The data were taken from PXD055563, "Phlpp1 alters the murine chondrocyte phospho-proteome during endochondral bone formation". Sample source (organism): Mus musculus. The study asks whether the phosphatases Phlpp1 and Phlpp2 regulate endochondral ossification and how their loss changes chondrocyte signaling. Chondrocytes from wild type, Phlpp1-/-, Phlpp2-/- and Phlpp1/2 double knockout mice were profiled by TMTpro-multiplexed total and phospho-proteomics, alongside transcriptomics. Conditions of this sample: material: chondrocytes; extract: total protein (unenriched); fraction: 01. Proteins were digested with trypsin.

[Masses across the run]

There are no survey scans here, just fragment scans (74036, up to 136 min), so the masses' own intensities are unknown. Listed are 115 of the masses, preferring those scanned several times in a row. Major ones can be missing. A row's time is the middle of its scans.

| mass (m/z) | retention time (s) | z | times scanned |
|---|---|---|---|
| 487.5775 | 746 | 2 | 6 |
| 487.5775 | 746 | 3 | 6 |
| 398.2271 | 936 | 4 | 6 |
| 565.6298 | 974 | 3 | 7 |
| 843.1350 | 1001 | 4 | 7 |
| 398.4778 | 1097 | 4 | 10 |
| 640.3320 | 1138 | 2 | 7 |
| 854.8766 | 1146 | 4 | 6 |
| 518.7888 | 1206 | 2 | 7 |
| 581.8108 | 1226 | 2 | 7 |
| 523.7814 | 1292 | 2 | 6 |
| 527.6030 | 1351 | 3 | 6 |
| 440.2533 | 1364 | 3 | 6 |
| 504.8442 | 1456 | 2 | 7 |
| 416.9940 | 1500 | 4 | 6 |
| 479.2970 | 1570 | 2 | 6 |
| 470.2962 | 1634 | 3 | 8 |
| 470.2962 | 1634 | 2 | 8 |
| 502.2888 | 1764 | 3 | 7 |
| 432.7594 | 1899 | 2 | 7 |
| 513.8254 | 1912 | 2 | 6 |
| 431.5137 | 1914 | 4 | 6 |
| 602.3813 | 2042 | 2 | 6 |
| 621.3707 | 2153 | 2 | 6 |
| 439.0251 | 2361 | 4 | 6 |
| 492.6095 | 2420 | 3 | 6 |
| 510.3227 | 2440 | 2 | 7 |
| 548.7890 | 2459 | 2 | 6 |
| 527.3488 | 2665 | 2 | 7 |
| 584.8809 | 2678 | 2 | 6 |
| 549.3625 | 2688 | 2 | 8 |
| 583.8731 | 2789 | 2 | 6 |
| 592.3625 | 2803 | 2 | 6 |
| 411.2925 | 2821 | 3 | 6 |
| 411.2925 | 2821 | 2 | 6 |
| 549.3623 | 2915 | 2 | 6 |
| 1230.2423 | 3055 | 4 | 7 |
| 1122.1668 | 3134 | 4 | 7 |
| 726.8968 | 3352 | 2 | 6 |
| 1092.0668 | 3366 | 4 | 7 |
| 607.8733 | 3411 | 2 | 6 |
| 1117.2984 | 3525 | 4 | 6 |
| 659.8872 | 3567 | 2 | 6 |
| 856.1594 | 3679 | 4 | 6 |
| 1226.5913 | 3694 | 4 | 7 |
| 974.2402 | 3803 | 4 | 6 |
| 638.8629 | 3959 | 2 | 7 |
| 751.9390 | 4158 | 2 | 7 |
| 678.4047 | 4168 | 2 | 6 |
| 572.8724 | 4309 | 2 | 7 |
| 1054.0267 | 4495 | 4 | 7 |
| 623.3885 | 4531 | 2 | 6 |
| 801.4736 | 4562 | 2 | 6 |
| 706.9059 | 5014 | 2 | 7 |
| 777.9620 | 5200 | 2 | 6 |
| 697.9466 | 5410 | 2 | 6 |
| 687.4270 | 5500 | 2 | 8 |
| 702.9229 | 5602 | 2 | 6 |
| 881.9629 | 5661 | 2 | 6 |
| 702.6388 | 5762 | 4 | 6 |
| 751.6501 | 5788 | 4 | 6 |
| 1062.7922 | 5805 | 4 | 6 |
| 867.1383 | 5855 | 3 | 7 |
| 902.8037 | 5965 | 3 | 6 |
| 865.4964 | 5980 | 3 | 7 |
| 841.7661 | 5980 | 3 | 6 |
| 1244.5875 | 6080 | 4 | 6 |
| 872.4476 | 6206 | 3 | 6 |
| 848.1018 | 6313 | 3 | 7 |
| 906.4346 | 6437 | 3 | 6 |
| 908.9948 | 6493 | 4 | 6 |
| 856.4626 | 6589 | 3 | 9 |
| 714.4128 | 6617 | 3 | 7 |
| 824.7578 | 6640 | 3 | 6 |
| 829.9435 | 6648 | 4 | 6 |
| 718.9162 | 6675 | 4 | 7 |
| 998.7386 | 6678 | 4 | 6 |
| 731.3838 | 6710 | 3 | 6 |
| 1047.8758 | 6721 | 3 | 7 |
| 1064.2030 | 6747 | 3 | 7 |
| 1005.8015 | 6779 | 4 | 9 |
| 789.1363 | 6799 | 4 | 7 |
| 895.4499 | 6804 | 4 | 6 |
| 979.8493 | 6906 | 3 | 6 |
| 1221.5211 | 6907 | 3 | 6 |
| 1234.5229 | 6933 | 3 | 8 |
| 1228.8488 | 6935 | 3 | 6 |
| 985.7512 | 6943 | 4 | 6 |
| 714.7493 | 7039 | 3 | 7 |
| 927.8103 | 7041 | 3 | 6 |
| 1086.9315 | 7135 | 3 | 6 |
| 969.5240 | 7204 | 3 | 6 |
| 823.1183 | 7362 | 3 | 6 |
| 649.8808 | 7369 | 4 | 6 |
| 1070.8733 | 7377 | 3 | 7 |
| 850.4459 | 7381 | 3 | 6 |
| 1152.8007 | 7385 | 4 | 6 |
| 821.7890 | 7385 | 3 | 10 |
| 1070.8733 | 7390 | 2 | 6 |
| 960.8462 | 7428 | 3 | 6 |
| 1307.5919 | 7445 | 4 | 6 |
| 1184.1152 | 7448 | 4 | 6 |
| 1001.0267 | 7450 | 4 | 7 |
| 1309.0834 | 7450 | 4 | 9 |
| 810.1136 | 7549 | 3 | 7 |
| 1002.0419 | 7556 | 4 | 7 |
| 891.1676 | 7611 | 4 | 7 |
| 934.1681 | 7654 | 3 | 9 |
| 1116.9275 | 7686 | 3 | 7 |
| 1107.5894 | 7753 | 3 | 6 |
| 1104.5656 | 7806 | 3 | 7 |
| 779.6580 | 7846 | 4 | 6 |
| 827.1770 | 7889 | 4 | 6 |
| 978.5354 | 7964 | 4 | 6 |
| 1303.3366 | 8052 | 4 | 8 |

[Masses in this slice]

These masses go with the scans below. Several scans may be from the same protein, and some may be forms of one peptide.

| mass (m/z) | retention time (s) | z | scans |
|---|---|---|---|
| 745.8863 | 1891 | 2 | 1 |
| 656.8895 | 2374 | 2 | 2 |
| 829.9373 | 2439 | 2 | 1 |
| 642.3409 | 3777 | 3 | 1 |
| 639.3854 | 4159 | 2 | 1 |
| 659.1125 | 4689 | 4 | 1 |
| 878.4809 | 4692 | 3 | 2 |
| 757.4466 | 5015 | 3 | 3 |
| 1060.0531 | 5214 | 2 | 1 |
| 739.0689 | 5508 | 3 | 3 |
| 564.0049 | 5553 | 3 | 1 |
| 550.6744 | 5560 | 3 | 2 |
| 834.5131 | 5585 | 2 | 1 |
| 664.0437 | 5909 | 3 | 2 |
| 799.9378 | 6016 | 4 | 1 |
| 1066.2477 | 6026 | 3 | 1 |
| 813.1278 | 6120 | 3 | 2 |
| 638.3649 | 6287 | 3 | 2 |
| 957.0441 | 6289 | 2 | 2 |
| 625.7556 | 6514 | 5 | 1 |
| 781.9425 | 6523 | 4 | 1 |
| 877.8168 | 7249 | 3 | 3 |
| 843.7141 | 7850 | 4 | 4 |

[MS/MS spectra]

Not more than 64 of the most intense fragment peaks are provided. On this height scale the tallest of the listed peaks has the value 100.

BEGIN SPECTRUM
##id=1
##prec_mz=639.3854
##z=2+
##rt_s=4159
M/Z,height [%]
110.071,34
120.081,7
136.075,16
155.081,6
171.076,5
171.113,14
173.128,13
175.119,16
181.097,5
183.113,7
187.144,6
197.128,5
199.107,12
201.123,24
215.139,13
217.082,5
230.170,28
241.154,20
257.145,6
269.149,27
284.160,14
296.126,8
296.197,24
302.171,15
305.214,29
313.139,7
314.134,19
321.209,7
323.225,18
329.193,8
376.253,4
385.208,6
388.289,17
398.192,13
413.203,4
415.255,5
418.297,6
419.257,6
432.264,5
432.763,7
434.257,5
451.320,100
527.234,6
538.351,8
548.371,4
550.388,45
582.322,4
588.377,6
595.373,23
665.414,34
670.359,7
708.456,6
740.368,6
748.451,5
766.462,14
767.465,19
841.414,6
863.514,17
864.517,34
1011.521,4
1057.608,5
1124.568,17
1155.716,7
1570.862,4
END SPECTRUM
Hits:
1. LSLTPTDVK[TMTpro] 99%
Peak annotations:
173.128 → a2
183.113 → b2-H2O
201.123 → b2
284.160 → internal SLT-H2O
296.126 → internal PTD-H2O
296.197 → b3-H2O
302.171 → internal SLT
305.214 → intact tag
314.134 → internal PTD
413.203 → internal PTDV
415.255 → b4
432.264 → y5²⁺
451.320 → y1
550.388 → y2
665.414 → y3
748.451 → y4-H2O
766.462 → y4
863.514 → y5

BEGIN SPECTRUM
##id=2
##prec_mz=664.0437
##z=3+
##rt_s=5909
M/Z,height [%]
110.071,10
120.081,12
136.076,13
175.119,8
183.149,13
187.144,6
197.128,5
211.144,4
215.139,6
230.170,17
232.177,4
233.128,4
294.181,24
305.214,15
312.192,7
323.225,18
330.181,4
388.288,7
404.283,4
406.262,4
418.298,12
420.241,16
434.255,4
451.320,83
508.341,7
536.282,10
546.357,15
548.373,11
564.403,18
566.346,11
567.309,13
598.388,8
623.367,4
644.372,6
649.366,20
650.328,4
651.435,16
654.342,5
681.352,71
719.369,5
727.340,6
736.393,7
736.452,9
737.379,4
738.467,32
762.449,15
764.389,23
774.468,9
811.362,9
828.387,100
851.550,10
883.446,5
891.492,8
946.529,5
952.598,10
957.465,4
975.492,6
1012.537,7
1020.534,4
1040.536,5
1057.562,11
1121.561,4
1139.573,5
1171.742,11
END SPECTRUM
Hits:
1. [TMTpro]-DFNM[Oxidation]PLTISSLK[TMTpro] 99%
Peak annotations:
120.081 → immonium F
183.149 → internal PL-CO
187.144 → internal LT-CO
197.128 → internal LT-H2O
211.144 → internal PL
215.139 → internal LT
294.181 → internal PLT-H2O
305.214 → intact tag
312.192 → internal PLT
420.241 → b1
451.320 → y1
564.403 → y2
567.309 → b2
651.435 → y3
681.352 → b3
738.467 → y4
764.389 → b4-CH4SO
811.362 → b4-NH3
828.387 → b4
851.550 → y5
952.598 → y6
1121.561 → b7-H2O
1139.573 → b7

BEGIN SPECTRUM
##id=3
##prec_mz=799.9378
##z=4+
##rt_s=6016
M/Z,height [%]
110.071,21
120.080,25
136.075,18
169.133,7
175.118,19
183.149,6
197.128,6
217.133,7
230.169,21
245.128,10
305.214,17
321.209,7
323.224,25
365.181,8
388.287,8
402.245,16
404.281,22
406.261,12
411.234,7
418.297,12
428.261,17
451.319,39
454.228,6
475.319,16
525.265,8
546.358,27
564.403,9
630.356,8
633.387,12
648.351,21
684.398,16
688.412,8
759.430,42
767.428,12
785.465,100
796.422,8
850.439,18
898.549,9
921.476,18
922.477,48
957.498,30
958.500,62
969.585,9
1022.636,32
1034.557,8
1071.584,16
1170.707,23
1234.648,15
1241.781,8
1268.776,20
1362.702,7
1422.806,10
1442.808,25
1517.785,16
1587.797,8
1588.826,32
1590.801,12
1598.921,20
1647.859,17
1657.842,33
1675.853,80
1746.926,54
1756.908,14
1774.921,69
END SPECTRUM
Hits:
1. [TMTpro]-TLSSPSNRPSGEASVPPTSAALPFLPVGR 90%
Peak annotations:
120.080 → immonium F
175.118 → y1
305.214 → intact tag
406.261 → b1
411.234 → y4-NH3
428.261 → y4
454.228 → internal PPTSA
525.265 → internal PPTSAA
688.412 → y6
785.465 → y7
898.549 → y8
969.585 → y9
1422.806 → y14
1517.785 → b12
1588.826 → b13
1647.859 → a14
1657.842 → b14-H2O
1675.853 → b14
1746.926 → a15
1756.908 → b15-H2O
1774.921 → b15
Looks chimeric with: [TMTpro]-VAASC[Carbamidomethyl]GAIQYIPTELDQVR, 3+, precursor 799.09. Ions: y3 402.245, b2 475.319, b3 546.358, y5 630.356, b4 633.387, b6 850.439, b7 921.476, y8 957.498, b8 1034.557

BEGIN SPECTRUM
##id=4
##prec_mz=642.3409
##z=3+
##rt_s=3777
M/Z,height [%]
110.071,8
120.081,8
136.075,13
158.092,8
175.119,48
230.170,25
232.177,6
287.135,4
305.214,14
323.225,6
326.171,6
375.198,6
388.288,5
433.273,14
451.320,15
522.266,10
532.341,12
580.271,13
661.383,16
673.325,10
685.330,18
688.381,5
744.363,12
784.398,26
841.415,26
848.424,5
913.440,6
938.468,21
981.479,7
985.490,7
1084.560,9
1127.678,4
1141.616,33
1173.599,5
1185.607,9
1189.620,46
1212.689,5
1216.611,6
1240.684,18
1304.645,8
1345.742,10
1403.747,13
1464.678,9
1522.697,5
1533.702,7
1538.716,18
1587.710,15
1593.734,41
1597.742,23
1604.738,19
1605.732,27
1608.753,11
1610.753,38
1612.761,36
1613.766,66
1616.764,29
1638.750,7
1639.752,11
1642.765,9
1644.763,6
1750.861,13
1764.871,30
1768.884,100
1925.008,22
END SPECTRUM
Hits:
1. [TMTpro]-C[Carbamidomethyl]DK[TMTpro]EVYFAER 99%
Peak annotations:
120.081 → immonium F
136.075 → immonium Y
158.092 → y1-NH3
175.119 → y1
287.135 → y2-NH3
305.214 → intact tag
375.198 → y3
522.266 → y4
580.271 → b2
685.330 → y5
784.398 → y6
913.440 → y7
1141.616 → b4
1212.689 → a5
1240.684 → b5
1345.742 → y8
1403.747 → b6
1925.008 → precursor

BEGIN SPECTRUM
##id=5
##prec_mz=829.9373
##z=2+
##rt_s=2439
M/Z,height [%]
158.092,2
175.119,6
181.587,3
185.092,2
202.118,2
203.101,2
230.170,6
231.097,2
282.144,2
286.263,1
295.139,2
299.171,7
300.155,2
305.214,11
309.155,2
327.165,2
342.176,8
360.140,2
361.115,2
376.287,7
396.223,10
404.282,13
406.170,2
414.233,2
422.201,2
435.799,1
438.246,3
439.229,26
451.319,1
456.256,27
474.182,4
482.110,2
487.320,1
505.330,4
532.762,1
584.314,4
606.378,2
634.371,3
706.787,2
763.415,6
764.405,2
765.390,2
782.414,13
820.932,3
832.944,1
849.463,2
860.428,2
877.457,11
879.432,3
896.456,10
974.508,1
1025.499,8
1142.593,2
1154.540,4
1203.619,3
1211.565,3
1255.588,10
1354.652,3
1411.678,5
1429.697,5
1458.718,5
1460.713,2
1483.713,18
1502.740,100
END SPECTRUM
Hits:
1. [TMTpro]-VTEENPTQPPSR 99%
Peak annotations:
158.092 → y1-NH3
175.119 → y1
185.092 → internal PS
203.101 → internal TE-CO
231.097 → internal TE
282.144 → internal PPS
305.214 → intact tag
309.155 → internal PTQ-H2O
327.165 → internal PTQ
342.176 → y3-NH3
360.140 → internal TEE
376.287 → a1
404.282 → b1
438.246 → y4-H2O
439.229 → y4-NH3
456.256 → y4
474.182 → internal TEEN
487.320 → b2-H2O
505.330 → b2
584.314 → y5
606.378 → a3
634.371 → b3
763.415 → b4
764.405 → y7-H2O
765.390 → y7-NH3
782.414 → y7
820.932 → precursor-H2O²⁺
849.463 → a5
860.428 → b5-NH3
877.457 → b5
879.432 → y8-NH3
896.456 → y8
974.508 → b6
1025.499 → y9
1154.540 → y10
1203.619 → b8
1255.588 → y11

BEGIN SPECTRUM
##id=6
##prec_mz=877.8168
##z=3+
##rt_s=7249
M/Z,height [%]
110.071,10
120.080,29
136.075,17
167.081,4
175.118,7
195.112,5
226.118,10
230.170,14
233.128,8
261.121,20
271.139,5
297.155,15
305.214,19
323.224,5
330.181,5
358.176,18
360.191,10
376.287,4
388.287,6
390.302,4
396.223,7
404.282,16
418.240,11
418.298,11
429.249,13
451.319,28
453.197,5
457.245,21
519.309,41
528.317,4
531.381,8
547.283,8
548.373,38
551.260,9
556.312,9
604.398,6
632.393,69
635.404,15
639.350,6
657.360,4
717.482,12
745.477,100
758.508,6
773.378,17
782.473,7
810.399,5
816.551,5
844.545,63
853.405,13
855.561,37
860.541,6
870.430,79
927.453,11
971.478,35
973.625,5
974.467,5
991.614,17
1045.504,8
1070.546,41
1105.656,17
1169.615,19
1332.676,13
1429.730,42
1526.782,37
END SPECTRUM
Hits:
1. [TMTpro]-VDLLVFNPPYVVTPPEEVGSR 99%
Peak annotations:
120.080 → immonium F
136.075 → immonium Y
175.118 → y1
195.112 → internal PP
233.128 → internal PY-CO
261.121 → internal PY
305.214 → intact tag
358.176 → internal PPY
360.191 → internal PYV
376.287 → a1
404.282 → b1
418.240 → y4
453.197 → internal PPEE
457.245 → internal PPYV
519.309 → b2
547.283 → y5
556.312 → internal PPYVV
604.398 → a3
632.393 → b3
657.360 → internal PPYVVT
717.482 → a4
745.477 → b4
773.378 → y7
816.551 → a5
844.545 → b5
853.405 → y8-NH3
870.430 → y8
971.478 → y9
991.614 → b6
1070.546 → y10
1105.656 → b7
1169.615 → y11
1332.676 → y12
1429.730 → y13
1526.782 → y14

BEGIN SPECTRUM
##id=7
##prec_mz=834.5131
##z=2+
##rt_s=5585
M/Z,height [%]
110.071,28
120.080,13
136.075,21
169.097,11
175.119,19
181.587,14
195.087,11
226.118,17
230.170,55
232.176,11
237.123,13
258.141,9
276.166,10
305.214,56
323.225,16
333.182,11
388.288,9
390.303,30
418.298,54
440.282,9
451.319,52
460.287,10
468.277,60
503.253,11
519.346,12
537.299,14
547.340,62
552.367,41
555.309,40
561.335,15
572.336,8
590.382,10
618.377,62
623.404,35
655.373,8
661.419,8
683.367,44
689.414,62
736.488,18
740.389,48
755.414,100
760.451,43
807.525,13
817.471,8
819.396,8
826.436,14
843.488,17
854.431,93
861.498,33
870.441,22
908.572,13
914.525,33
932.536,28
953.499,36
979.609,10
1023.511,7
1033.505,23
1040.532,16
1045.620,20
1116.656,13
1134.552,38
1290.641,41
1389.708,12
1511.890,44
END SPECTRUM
Hits:
1. [TMTpro]-LEAAATALATK[TMTpro] 99%
Peak annotations:
305.214 → intact tag
390.303 → a1
418.298 → b1
451.319 → y1
519.346 → a2
547.340 → b2
552.367 → y2
590.382 → a3
618.377 → b3
623.404 → y3
661.419 → a4
689.414 → b4
736.488 → y4
760.451 → b5
807.525 → y5
843.488 → b6-H2O
861.498 → b6
908.572 → y6
914.525 → b7-H2O
932.536 → b7
979.609 → y7
1045.620 → b8
1116.656 → b9

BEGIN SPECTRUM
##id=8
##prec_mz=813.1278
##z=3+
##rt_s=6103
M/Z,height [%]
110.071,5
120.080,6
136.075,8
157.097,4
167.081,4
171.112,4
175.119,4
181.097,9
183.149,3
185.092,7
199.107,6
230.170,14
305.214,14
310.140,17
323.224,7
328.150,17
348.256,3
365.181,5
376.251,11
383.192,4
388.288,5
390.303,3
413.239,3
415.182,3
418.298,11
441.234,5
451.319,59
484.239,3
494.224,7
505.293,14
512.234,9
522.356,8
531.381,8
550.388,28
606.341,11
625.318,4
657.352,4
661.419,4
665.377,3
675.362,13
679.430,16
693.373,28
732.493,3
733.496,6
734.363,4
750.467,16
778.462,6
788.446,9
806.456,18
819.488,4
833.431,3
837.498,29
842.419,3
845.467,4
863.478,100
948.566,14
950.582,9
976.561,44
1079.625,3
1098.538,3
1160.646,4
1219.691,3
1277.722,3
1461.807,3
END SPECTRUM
Hits:
1. [TMTpro]-AETSLGIPSPTEISAEVK[TMTpro] 99%
Peak annotations:
157.097 → internal PS-CO
167.081 → internal PS-H2O
171.112 → internal LG
181.097 → internal PT-H2O
185.092 → internal PS
199.107 → internal PT
305.214 → intact tag
310.140 → internal PTE-H2O
328.150 → internal PTE
348.256 → a1
376.251 → b1
383.192 → internal PSPT
415.182 → internal SPTE
441.234 → internal PTEI
451.319 → y1
505.293 → b2
512.234 → internal PSPTE
550.388 → y2
606.341 → b3
625.318 → internal PSPTEI
661.419 → y3-H2O
665.377 → a4
675.362 → b4-H2O
679.430 → y3
693.373 → b4
750.467 → y4
778.462 → a5
788.446 → b5-H2O
806.456 → b5
819.488 → y5-H2O
837.498 → y5
845.467 → b6-H2O
863.478 → b6
948.566 → a7
950.582 → y6
976.561 → b7
1079.625 → y7
1160.646 → b9
1277.722 → y9
1461.807 → y11

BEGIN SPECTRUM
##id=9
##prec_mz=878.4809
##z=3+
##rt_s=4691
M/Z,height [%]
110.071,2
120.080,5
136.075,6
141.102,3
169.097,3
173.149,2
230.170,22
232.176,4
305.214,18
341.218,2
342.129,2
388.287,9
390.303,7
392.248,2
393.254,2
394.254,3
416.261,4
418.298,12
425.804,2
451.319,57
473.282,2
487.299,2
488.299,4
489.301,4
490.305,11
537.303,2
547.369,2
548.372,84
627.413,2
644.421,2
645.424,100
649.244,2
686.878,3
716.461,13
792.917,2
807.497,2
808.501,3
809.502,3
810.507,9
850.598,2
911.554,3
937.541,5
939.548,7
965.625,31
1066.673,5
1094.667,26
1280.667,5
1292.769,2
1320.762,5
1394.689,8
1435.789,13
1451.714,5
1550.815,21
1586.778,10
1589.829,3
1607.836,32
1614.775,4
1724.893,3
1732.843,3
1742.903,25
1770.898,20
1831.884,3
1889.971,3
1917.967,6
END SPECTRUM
Hits:
1. [TMTpro]-IK[TMTpro]DEPEDDGYFAPPK[TMTpro] 99%
Peak annotations:
120.080 → immonium F
136.075 → immonium Y
141.102 → internal AP-CO
169.097 → internal AP
305.214 → intact tag
342.129 → internal DEP
390.303 → a1
418.298 → b1
425.804 → b2²⁺
451.319 → y1
548.372 → y2
627.413 → y3-H2O
645.424 → y3
716.461 → y4
850.598 → b2
965.625 → b3
1066.673 → a4
1094.667 → b4
1292.769 → a6
1320.762 → b6
1435.789 → b7
1550.815 → b8
1589.829 → b9-H2O
1607.836 → b9
1742.903 → a10
1770.898 → b10
1889.971 → a11
1917.967 → b11

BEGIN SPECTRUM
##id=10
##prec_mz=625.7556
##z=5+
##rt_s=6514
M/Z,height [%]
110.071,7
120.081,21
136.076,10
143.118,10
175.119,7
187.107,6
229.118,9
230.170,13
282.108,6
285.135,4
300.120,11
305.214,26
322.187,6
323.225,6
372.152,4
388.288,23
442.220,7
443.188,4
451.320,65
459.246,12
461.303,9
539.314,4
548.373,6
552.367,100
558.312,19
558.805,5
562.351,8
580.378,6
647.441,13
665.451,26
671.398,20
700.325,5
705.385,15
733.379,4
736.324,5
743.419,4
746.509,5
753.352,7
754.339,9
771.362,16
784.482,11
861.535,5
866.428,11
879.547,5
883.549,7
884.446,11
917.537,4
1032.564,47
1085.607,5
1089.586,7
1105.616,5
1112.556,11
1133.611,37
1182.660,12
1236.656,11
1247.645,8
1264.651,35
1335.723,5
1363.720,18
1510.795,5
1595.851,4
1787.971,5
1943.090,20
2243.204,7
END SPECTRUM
Hits:
1. [TMTpro]-REDIVDTMVFK[TMTpro]PSDVLLVHFR 99%
Peak annotations:
110.071 → immonium H
120.081 → immonium F
175.119 → y1
282.108 → internal PSD-H2O
300.120 → internal PSD
305.214 → intact tag
322.187 → y2
442.220 → y3-NH3
459.246 → y3
558.312 → y4
671.398 → y5
705.385 → b3
784.482 → y6
883.549 → y7
917.537 → b5
1032.564 → b6
1085.607 → y9
1105.616 → a7
1133.611 → b7
1182.660 → y10
1236.656 → a8
1264.651 → b8
1335.723 → a9
1363.720 → b9
1510.795 → b10
1943.090 → b11

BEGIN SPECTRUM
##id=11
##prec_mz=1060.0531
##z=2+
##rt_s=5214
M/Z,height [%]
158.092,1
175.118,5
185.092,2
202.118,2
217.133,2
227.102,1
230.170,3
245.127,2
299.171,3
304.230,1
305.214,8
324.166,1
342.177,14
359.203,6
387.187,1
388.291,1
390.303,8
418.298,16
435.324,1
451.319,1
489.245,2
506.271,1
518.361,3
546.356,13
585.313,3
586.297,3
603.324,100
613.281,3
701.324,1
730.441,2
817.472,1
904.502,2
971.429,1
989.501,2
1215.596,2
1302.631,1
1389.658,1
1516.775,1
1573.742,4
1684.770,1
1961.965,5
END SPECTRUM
Hits:
1. [TMTpro]-LQPSSSPETGLDPFPSR 99%
Peak annotations:
158.092 → y1-NH3
175.118 → y1
185.092 → internal PS
227.102 → internal PE
245.127 → y2-NH3
305.214 → intact tag
342.177 → y3-NH3
359.203 → y3
387.187 → internal TGLD
390.303 → a1
418.298 → b1
489.245 → y4-NH3
506.271 → y4
518.361 → a2
546.356 → b2
585.313 → y5-H2O
586.297 → y5-NH3
603.324 → y5
613.281 → internal PETGLD
701.324 → y6-NH3
730.441 → b4
817.472 → b5
904.502 → b6
989.501 → y9
1215.596 → y11
1302.631 → y12
1389.658 → y13
1516.775 → b12
1573.742 → y15
1684.770 → y16-NH3

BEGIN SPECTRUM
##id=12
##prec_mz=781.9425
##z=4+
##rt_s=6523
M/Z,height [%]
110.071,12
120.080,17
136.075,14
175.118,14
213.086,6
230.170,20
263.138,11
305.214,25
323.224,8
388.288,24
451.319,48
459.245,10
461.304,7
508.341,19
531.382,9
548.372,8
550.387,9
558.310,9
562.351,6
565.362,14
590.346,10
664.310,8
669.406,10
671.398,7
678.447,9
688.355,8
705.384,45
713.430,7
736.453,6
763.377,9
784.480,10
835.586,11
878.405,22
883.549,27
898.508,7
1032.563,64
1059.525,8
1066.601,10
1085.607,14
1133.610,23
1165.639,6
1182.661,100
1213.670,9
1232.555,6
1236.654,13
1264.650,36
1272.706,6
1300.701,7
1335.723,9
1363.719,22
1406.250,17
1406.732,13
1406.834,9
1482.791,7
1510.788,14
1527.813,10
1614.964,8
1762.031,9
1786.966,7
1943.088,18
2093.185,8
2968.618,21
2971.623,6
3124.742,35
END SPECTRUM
The same neutral mass as scan 10, at another charge and at about the same time. Recurring here: scan 10's y1, y3, y4, y5, y6, y7, y9 and y10.
Hits:
1. [TMTpro]-REDIVDTMVFK[TMTpro]PSDVLLVHFR 99%
Peak annotations:
110.071 → immonium H
120.080 → immonium F
175.118 → y1
305.214 → intact tag
459.245 → y3
558.310 → y4
671.398 → y5
688.355 → b3-NH3
705.384 → b3
784.480 → y6
883.549 → y7
1032.563 → b6
1085.607 → y9
1133.610 → b7
1165.639 → y10-NH3
1182.661 → y10
1236.654 → a8
1264.650 → b8
1335.723 → a9
1363.719 → b9
1482.791 → a10
1510.788 → b10
1614.964 → y11
1762.031 → y12
1943.088 → b11
2093.185 → y15
3124.742 → precursor

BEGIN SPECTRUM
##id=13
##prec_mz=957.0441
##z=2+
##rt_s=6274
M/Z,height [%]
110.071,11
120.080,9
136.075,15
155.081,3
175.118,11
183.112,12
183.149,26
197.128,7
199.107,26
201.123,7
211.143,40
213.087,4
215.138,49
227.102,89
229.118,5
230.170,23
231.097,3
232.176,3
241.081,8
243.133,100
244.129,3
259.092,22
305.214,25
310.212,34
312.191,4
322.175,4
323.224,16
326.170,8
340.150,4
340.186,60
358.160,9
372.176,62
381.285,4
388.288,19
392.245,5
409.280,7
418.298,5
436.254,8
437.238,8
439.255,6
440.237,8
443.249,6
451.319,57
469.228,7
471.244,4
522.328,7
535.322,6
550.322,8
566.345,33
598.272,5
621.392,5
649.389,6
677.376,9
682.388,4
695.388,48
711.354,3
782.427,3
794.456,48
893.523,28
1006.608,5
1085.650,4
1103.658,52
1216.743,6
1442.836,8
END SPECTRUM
Hits:
1. IEEVPELPLVVEDK[TMTpro] 99%
Peak annotations:
183.149 → internal LP-CO
197.128 → internal VP
199.107 → internal PE-CO
201.123 → internal EV-CO
211.143 → internal LP
215.138 → a2
227.102 → internal PE
229.118 → internal EV
231.097 → internal EE-CO
241.081 → internal EE-H2O
243.133 → b2
259.092 → internal EE
305.214 → intact tag
310.212 → internal PLV
322.175 → internal PEL-H2O
326.170 → internal EVP
340.150 → internal EEV-H2O
340.186 → internal PEL
358.160 → internal EEV
372.176 → b3
409.280 → internal PLVV
437.238 → internal PELP
439.255 → internal VPEL
443.249 → a4
451.319 → y1
471.244 → b4
550.322 → internal PELPL
566.345 → y2
649.389 → internal PELPLV
677.376 → y3-H2O
695.388 → y3
794.456 → y4
893.523 → y5
1006.608 → y6
1085.650 → y7-H2O
1103.658 → y7
1216.743 → y8
1442.836 → y10

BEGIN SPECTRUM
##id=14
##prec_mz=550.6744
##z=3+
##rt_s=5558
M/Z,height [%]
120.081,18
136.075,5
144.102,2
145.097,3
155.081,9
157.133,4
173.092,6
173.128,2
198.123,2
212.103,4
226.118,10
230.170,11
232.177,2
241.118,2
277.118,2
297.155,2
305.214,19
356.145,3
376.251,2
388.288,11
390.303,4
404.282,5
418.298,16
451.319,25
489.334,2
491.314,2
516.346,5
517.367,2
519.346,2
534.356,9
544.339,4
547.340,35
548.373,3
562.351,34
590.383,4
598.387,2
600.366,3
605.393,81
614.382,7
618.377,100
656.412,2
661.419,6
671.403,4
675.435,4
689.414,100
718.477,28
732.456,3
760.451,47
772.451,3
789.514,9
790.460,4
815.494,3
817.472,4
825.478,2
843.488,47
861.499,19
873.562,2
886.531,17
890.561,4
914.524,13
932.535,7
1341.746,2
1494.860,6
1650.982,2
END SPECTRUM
Compared with scan 7, this peptide measures about 18.01 Da lighter. The peaks in common include scan 7's b1, b2, b3, b4, b5, b6, b7 and y1. Shifted by that mass: that scan's y2 to 534.356, y3 to 605.393, y4 to 718.477, y5 to 789.514, y6 to 890.561.
Hits:
1. [TMTpro]-LEAAATALAT[Dehydrated]K[TMTpro] 90%
Peak annotations:
145.097 → internal AT-CO
155.081 → internal AT[Dehydrated]
173.092 → internal AT
305.214 → intact tag
390.303 → a1
418.298 → b1
451.319 → y1
516.346 → y2-H2O
519.346 → a2
534.356 → y2
547.340 → b2
590.383 → a3
600.366 → b3-H2O
605.393 → y3
618.377 → b3
661.419 → a4
671.403 → b4-H2O
689.414 → b4
718.477 → y4
732.456 → a5
760.451 → b5
789.514 → y5
843.488 → b6-H2O
861.499 → b6
890.561 → y6
914.524 → b7-H2O
932.535 → b7

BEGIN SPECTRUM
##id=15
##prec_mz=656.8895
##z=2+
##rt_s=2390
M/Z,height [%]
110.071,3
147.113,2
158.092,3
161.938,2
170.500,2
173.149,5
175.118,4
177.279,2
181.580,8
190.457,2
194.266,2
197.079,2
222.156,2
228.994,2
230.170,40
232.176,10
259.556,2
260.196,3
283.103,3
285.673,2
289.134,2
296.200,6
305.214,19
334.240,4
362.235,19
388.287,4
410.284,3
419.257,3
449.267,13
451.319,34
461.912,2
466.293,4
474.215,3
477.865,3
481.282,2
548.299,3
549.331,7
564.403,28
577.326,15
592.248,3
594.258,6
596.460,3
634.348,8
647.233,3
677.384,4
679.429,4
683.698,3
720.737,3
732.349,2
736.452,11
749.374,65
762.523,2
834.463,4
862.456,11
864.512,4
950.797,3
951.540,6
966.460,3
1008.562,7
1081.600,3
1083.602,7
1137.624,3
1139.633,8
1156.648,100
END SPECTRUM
Hits:
1. [TMTpro]-GSQGDIK[TMTpro] 99%
Peak annotations:
305.214 → intact tag
334.240 → a1
362.235 → b1
449.267 → b2
451.319 → y1
549.331 → a3
564.403 → y2
577.326 → b3
634.348 → b4
679.429 → y3
732.349 → b5-NH3
736.452 → y4
749.374 → b5
834.463 → a6
862.456 → b6
864.512 → y5
951.540 → y6

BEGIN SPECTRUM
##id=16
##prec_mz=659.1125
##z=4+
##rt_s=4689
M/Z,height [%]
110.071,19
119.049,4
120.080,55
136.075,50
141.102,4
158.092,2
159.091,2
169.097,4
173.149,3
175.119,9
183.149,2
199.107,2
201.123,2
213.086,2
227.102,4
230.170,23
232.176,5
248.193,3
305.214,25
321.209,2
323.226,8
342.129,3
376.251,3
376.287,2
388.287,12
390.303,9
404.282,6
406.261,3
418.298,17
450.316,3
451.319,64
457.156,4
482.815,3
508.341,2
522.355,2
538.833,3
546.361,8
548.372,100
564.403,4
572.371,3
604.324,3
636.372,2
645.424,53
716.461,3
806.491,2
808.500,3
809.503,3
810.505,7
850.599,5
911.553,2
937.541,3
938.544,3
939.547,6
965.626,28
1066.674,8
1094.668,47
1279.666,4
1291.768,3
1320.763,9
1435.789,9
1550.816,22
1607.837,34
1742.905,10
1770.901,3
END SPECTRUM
Same neutral mass as scan 9, in a different charge state and at about the same time. The peaks in common include that scan's b7, b8, b9, b10, y1, y2, y3 and y4.
Hits:
1. [TMTpro]-IK[TMTpro]DEPEDDGYFAPPK[TMTpro] 99%
Peak annotations:
120.080 → immonium F
136.075 → immonium Y
141.102 → internal AP-CO
169.097 → internal AP
199.107 → internal EP-CO
227.102 → internal EP
305.214 → intact tag
342.129 → internal DEP
390.303 → a1
418.298 → b1
451.319 → y1
457.156 → internal PEDD
538.833 → b4-H2O²⁺
548.372 → y2
645.424 → y3
716.461 → y4
850.599 → b2
965.626 → b3
1066.674 → a4
1094.668 → b4
1320.763 → b6
1435.789 → b7
1550.816 → b8
1607.837 → b9
1742.905 → a10
1770.901 → b10

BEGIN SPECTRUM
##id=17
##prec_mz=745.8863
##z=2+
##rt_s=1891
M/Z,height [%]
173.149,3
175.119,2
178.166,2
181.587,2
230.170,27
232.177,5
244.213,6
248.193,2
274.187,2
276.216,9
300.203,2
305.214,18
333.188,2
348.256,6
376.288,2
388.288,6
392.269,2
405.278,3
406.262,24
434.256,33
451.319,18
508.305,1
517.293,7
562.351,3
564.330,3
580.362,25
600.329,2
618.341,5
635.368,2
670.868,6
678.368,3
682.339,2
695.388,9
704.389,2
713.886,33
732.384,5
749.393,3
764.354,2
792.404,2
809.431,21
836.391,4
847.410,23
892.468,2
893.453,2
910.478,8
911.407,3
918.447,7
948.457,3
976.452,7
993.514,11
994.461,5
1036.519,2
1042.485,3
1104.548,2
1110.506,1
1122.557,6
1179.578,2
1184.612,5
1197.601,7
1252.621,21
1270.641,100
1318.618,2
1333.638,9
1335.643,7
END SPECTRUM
Hits:
1. [TMTpro]-EM[Oxidation]TNDEK[TMTpro] 99%
Peak annotations:
305.214 → intact tag
406.262 → a1
434.256 → b1
451.319 → y1
517.293 → b2-CH4SO
562.351 → y2-H2O
580.362 → y2
618.341 → b3-CH4SO
678.368 → y3-NH3
682.339 → b3
695.388 → y3
713.886 → precursor-CH4SO²⁺
732.384 → b4-CH4SO
792.404 → y4-NH3
809.431 → y4
847.410 → b5-CH4SO
892.468 → y5-H2O
893.453 → y5-NH3
910.478 → y5
911.407 → b5
976.452 → b6-CH4SO
993.514 → y6-CH4SO

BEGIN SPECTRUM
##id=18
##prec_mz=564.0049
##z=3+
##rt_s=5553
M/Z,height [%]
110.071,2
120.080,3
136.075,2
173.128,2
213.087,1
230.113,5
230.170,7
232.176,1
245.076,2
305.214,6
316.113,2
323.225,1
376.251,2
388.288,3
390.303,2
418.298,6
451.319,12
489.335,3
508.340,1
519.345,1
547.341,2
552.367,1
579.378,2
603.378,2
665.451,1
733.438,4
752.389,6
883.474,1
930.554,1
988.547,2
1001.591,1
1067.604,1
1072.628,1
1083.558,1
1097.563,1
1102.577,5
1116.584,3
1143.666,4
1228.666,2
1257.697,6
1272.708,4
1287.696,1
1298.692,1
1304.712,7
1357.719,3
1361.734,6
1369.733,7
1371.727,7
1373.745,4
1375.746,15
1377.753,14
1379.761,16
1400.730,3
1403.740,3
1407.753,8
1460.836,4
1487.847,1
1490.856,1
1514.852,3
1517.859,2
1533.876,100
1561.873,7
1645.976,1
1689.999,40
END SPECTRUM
Hits: unassigned

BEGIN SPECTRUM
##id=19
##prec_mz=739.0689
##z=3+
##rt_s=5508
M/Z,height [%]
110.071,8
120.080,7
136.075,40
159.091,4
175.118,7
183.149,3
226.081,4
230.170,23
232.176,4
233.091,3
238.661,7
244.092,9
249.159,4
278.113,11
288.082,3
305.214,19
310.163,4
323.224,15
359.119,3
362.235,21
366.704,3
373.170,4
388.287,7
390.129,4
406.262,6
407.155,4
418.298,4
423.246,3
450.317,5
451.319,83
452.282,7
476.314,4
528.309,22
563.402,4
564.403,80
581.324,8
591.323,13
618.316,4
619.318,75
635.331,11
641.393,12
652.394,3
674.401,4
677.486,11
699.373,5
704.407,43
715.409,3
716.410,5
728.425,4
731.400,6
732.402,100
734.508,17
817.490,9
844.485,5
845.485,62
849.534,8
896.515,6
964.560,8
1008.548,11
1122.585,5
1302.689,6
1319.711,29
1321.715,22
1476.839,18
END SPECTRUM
Hits:
1. [TMTpro]-GPC[Carbamidomethyl]IIYNEDN[Deamidated]GIIK[TMTpro] 99%
Peak annotations:
136.075 → immonium Y
226.081 → internal NE-H2O
244.092 → internal NE
278.113 → internal YN
288.082 → internal DN[Deamidated]G
305.214 → intact tag
359.119 → internal NED
362.235 → b1
407.155 → internal YNE
451.319 → y1
564.403 → y2
591.323 → a3
619.318 → b3
677.486 → y3
704.407 → a4
732.402 → b4
734.508 → y4
817.490 → a5
845.485 → b5
849.534 → y5
964.560 → y6
1008.548 → b6
1122.585 → b7

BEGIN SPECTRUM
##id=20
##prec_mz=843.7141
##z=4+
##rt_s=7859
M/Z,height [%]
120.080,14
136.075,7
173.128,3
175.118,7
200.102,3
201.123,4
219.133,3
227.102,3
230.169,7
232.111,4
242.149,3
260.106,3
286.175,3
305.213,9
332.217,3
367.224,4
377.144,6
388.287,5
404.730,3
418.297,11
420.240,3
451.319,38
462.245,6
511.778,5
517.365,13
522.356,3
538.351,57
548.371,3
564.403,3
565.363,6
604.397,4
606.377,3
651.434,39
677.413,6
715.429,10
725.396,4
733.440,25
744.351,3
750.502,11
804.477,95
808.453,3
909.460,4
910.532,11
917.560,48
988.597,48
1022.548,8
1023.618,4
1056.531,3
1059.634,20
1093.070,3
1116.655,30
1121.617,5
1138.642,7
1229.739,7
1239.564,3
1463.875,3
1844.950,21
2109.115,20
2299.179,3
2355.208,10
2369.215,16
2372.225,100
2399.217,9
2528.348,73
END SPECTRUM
Hits:
1. [TMTpro]-LVSEAIAAGIFNDLGSGSNIDLC[Carbamidomethyl]VISK[TMTpro] 99%
Peak annotations:
120.080 → immonium F
173.128 → internal IS-CO
200.102 → internal AAG
201.123 → internal IS
232.111 → internal C[Carbamidomethyl]V-CO
242.149 → internal AGI
260.106 → internal C[Carbamidomethyl]V
305.213 → intact tag
377.144 → internal FND
418.297 → b1
451.319 → y1
517.365 → b2
538.351 → y2
604.397 → b3
651.434 → y3
715.429 → b4-H2O
733.440 → b4
750.502 → y4
804.477 → b5
910.532 → y5
917.560 → b6
988.597 → b7
1023.618 → y6
1059.634 → b8
1116.655 → b9
1121.617 → y7-NH3
1138.642 → y7
1229.739 → b10

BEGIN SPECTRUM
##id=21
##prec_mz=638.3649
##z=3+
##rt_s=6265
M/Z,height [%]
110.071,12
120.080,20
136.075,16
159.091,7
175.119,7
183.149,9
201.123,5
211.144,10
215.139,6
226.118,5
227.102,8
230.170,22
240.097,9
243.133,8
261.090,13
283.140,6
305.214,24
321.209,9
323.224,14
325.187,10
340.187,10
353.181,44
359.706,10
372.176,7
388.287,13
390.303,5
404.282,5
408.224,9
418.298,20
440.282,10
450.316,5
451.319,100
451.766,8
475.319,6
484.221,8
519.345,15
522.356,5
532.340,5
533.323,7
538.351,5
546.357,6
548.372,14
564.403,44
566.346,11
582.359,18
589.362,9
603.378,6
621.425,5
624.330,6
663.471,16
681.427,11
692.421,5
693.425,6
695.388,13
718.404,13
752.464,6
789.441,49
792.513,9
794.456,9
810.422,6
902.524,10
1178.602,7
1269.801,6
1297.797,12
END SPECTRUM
The same neutral mass as scan 13, in a different charge state and at about the same time. Recurring here: scan 13's b2, b3, y1, y2, y3 and y4.
Hits:
1. IEEVPELPLVVEDK[TMTpro] 99%
Peak annotations:
215.139 → a2
243.133 → b2
305.214 → intact tag
372.176 → b3
451.319 → y1
566.346 → y2
695.388 → y3
794.456 → y4
810.422 → b7

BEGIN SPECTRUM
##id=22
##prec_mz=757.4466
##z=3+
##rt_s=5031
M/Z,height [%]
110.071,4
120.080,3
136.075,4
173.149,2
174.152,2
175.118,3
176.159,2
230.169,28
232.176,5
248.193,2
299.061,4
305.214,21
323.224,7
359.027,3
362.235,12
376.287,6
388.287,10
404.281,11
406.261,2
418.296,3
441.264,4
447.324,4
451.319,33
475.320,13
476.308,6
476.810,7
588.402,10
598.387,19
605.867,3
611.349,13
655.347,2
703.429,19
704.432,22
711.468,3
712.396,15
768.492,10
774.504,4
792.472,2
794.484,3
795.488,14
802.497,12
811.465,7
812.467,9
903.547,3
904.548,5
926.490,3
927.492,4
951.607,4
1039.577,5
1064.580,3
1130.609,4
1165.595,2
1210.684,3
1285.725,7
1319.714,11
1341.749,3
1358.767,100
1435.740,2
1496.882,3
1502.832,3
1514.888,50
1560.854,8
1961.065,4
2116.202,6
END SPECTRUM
Hits:
1. [TMTpro]-VK[TMTpro]N[Deamidated]GTTYEGIFK[TMTpro] 99%
Peak annotations:
120.080 → immonium F
136.075 → immonium Y
305.214 → intact tag
376.287 → a1
404.281 → b1
451.319 → y1
476.308 → b3²⁺
598.387 → y2
605.867 → b6²⁺
711.468 → y3
768.492 → y4
951.607 → b3
1319.714 → y9
1502.832 → b8

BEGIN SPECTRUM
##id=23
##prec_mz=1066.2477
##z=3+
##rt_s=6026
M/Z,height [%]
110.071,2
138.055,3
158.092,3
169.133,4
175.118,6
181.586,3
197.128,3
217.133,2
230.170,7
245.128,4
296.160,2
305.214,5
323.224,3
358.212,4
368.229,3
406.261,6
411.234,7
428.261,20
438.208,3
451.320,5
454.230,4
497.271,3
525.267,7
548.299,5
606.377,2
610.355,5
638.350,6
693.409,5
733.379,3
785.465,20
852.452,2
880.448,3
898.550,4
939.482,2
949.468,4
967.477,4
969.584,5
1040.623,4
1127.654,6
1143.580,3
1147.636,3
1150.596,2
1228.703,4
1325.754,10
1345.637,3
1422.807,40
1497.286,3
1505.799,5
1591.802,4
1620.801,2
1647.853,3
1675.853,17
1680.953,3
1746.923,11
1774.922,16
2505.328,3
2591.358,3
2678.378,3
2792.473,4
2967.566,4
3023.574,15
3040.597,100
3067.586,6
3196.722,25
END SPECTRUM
Same neutral mass as scan 3, at another charge and at about the same time. Recurring here: that scan's b14, b15, y1, y4, y7, y8, y9 and y14.
Hits:
1. [TMTpro]-TLSSPSNRPSGEASVPPTSAALPFLPVGR 99%
Peak annotations:
158.092 → y1-NH3
175.118 → y1
296.160 → internal PPT
305.214 → intact tag
358.212 → internal LPF
406.261 → b1
411.234 → y4-NH3
428.261 → y4
454.230 → internal PPTSA
525.267 → internal PPTSAA
606.377 → b3
693.409 → b4
785.465 → y7
898.550 → y8
969.584 → y9
1040.623 → y10
1127.654 → y11
1147.636 → b8
1228.703 → y12
1325.754 → y13
1422.807 → y14
1647.853 → a14
1675.853 → b14
1746.923 → a15
1774.922 → b15
2591.358 → y26
2678.378 → y27
3196.722 → precursor

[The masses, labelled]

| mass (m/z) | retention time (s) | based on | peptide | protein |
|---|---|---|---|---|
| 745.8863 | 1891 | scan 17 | [TMTpro]-EM[Oxidation]TNDEK[TMTpro] | Top1 |
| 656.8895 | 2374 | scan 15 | [TMTpro]-GSQGDIK[TMTpro] | Pdlim5 |
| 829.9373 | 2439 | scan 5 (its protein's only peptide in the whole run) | [TMTpro]-VTEENPTQPPSR | Creld2 (rests on one peptide) |
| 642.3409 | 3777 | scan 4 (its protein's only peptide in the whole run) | [TMTpro]-C[Carbamidomethyl]DK[TMTpro]EVYFAER | Crip1 (rests on one peptide) |
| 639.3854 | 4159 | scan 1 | LSLTPTDVK[TMTpro] | Atxn2l |
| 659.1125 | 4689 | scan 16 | [TMTpro]-IK[TMTpro]DEPEDDGYFAPPK[TMTpro] | Top1 |
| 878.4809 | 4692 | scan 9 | [TMTpro]-IK[TMTpro]DEPEDDGYFAPPK[TMTpro] | Top1 |
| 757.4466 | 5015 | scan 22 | [TMTpro]-VK[TMTpro]N[Deamidated]GTTYEGIFK[TMTpro] | Atxn2l |
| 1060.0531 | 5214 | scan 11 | [TMTpro]-LQPSSSPETGLDPFPSR | Atxn2l |
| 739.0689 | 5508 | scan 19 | [TMTpro]-GPC[Carbamidomethyl]IIYNEDN[Deamidated]GIIK[TMTpro] | Rpl4 |
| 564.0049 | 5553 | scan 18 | no label | - |
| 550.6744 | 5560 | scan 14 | [TMTpro]-LEAAATALAT[Dehydrated]K[TMTpro] | Rpl4 |
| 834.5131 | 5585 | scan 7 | [TMTpro]-LEAAATALATK[TMTpro] | Rpl4 |
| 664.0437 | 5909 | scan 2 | [TMTpro]-DFNM[Oxidation]PLTISSLK[TMTpro] | Pdlim5 |
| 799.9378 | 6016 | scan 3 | [TMTpro]-TLSSPSNRPSGEASVPPTSAALPFLPVGR | Atxn2l |
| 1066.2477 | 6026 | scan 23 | [TMTpro]-TLSSPSNRPSGEASVPPTSAALPFLPVGR | Atxn2l |
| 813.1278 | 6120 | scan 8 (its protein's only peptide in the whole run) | [TMTpro]-AETSLGIPSPTEISAEVK[TMTpro] | Fam114a2 (rests on one peptide) |
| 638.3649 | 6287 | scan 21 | IEEVPELPLVVEDK[TMTpro] | Rpl4 |
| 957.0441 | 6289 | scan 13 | IEEVPELPLVVEDK[TMTpro] | Rpl4 |
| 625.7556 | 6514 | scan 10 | [TMTpro]-REDIVDTMVFK[TMTpro]PSDVLLVHFR | Atxn2l |
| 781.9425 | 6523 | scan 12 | [TMTpro]-REDIVDTMVFK[TMTpro]PSDVLLVHFR | Atxn2l |
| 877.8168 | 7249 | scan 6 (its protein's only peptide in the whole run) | [TMTpro]-VDLLVFNPPYVVTPPEEVGSR | Hemk2 (rests on one peptide) |
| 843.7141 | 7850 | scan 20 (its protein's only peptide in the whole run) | [TMTpro]-LVSEAIAAGIFNDLGSGSNIDLC[Carbamidomethyl]VISK[TMTpro] | Psmb7 (rests on one peptide) |

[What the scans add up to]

- Scans 1, 3, 10, 11, 12, 22 and 23: 5 peptides of Ataxin-2-like protein (Atxn2l, Q7TQH0). These scans cover residues 137-148, 174-194, 419-447, 502-510 and 557-573 of its 1049 residues.
- Scans 2 and 15: 2 peptides of PDZ and LIM domain protein 5 (Pdlim5, Q8CI51). These scans cover residues 23-34 and 227-233 of its 591 residues.
- Scans 7, 13, 14, 19 and 21: 3 peptides of Large ribosomal subunit protein uL4 (Rpl4, Q9D8E6). These scans cover residues 144-157, 206-219 and 354-364 of its 419 residues.
- Scans 9, 16 and 17: 2 peptides of DNA topoisomerase 1 (Top1, Q04750). These scans cover residues 118-132 and 287-293 of its 767 residues.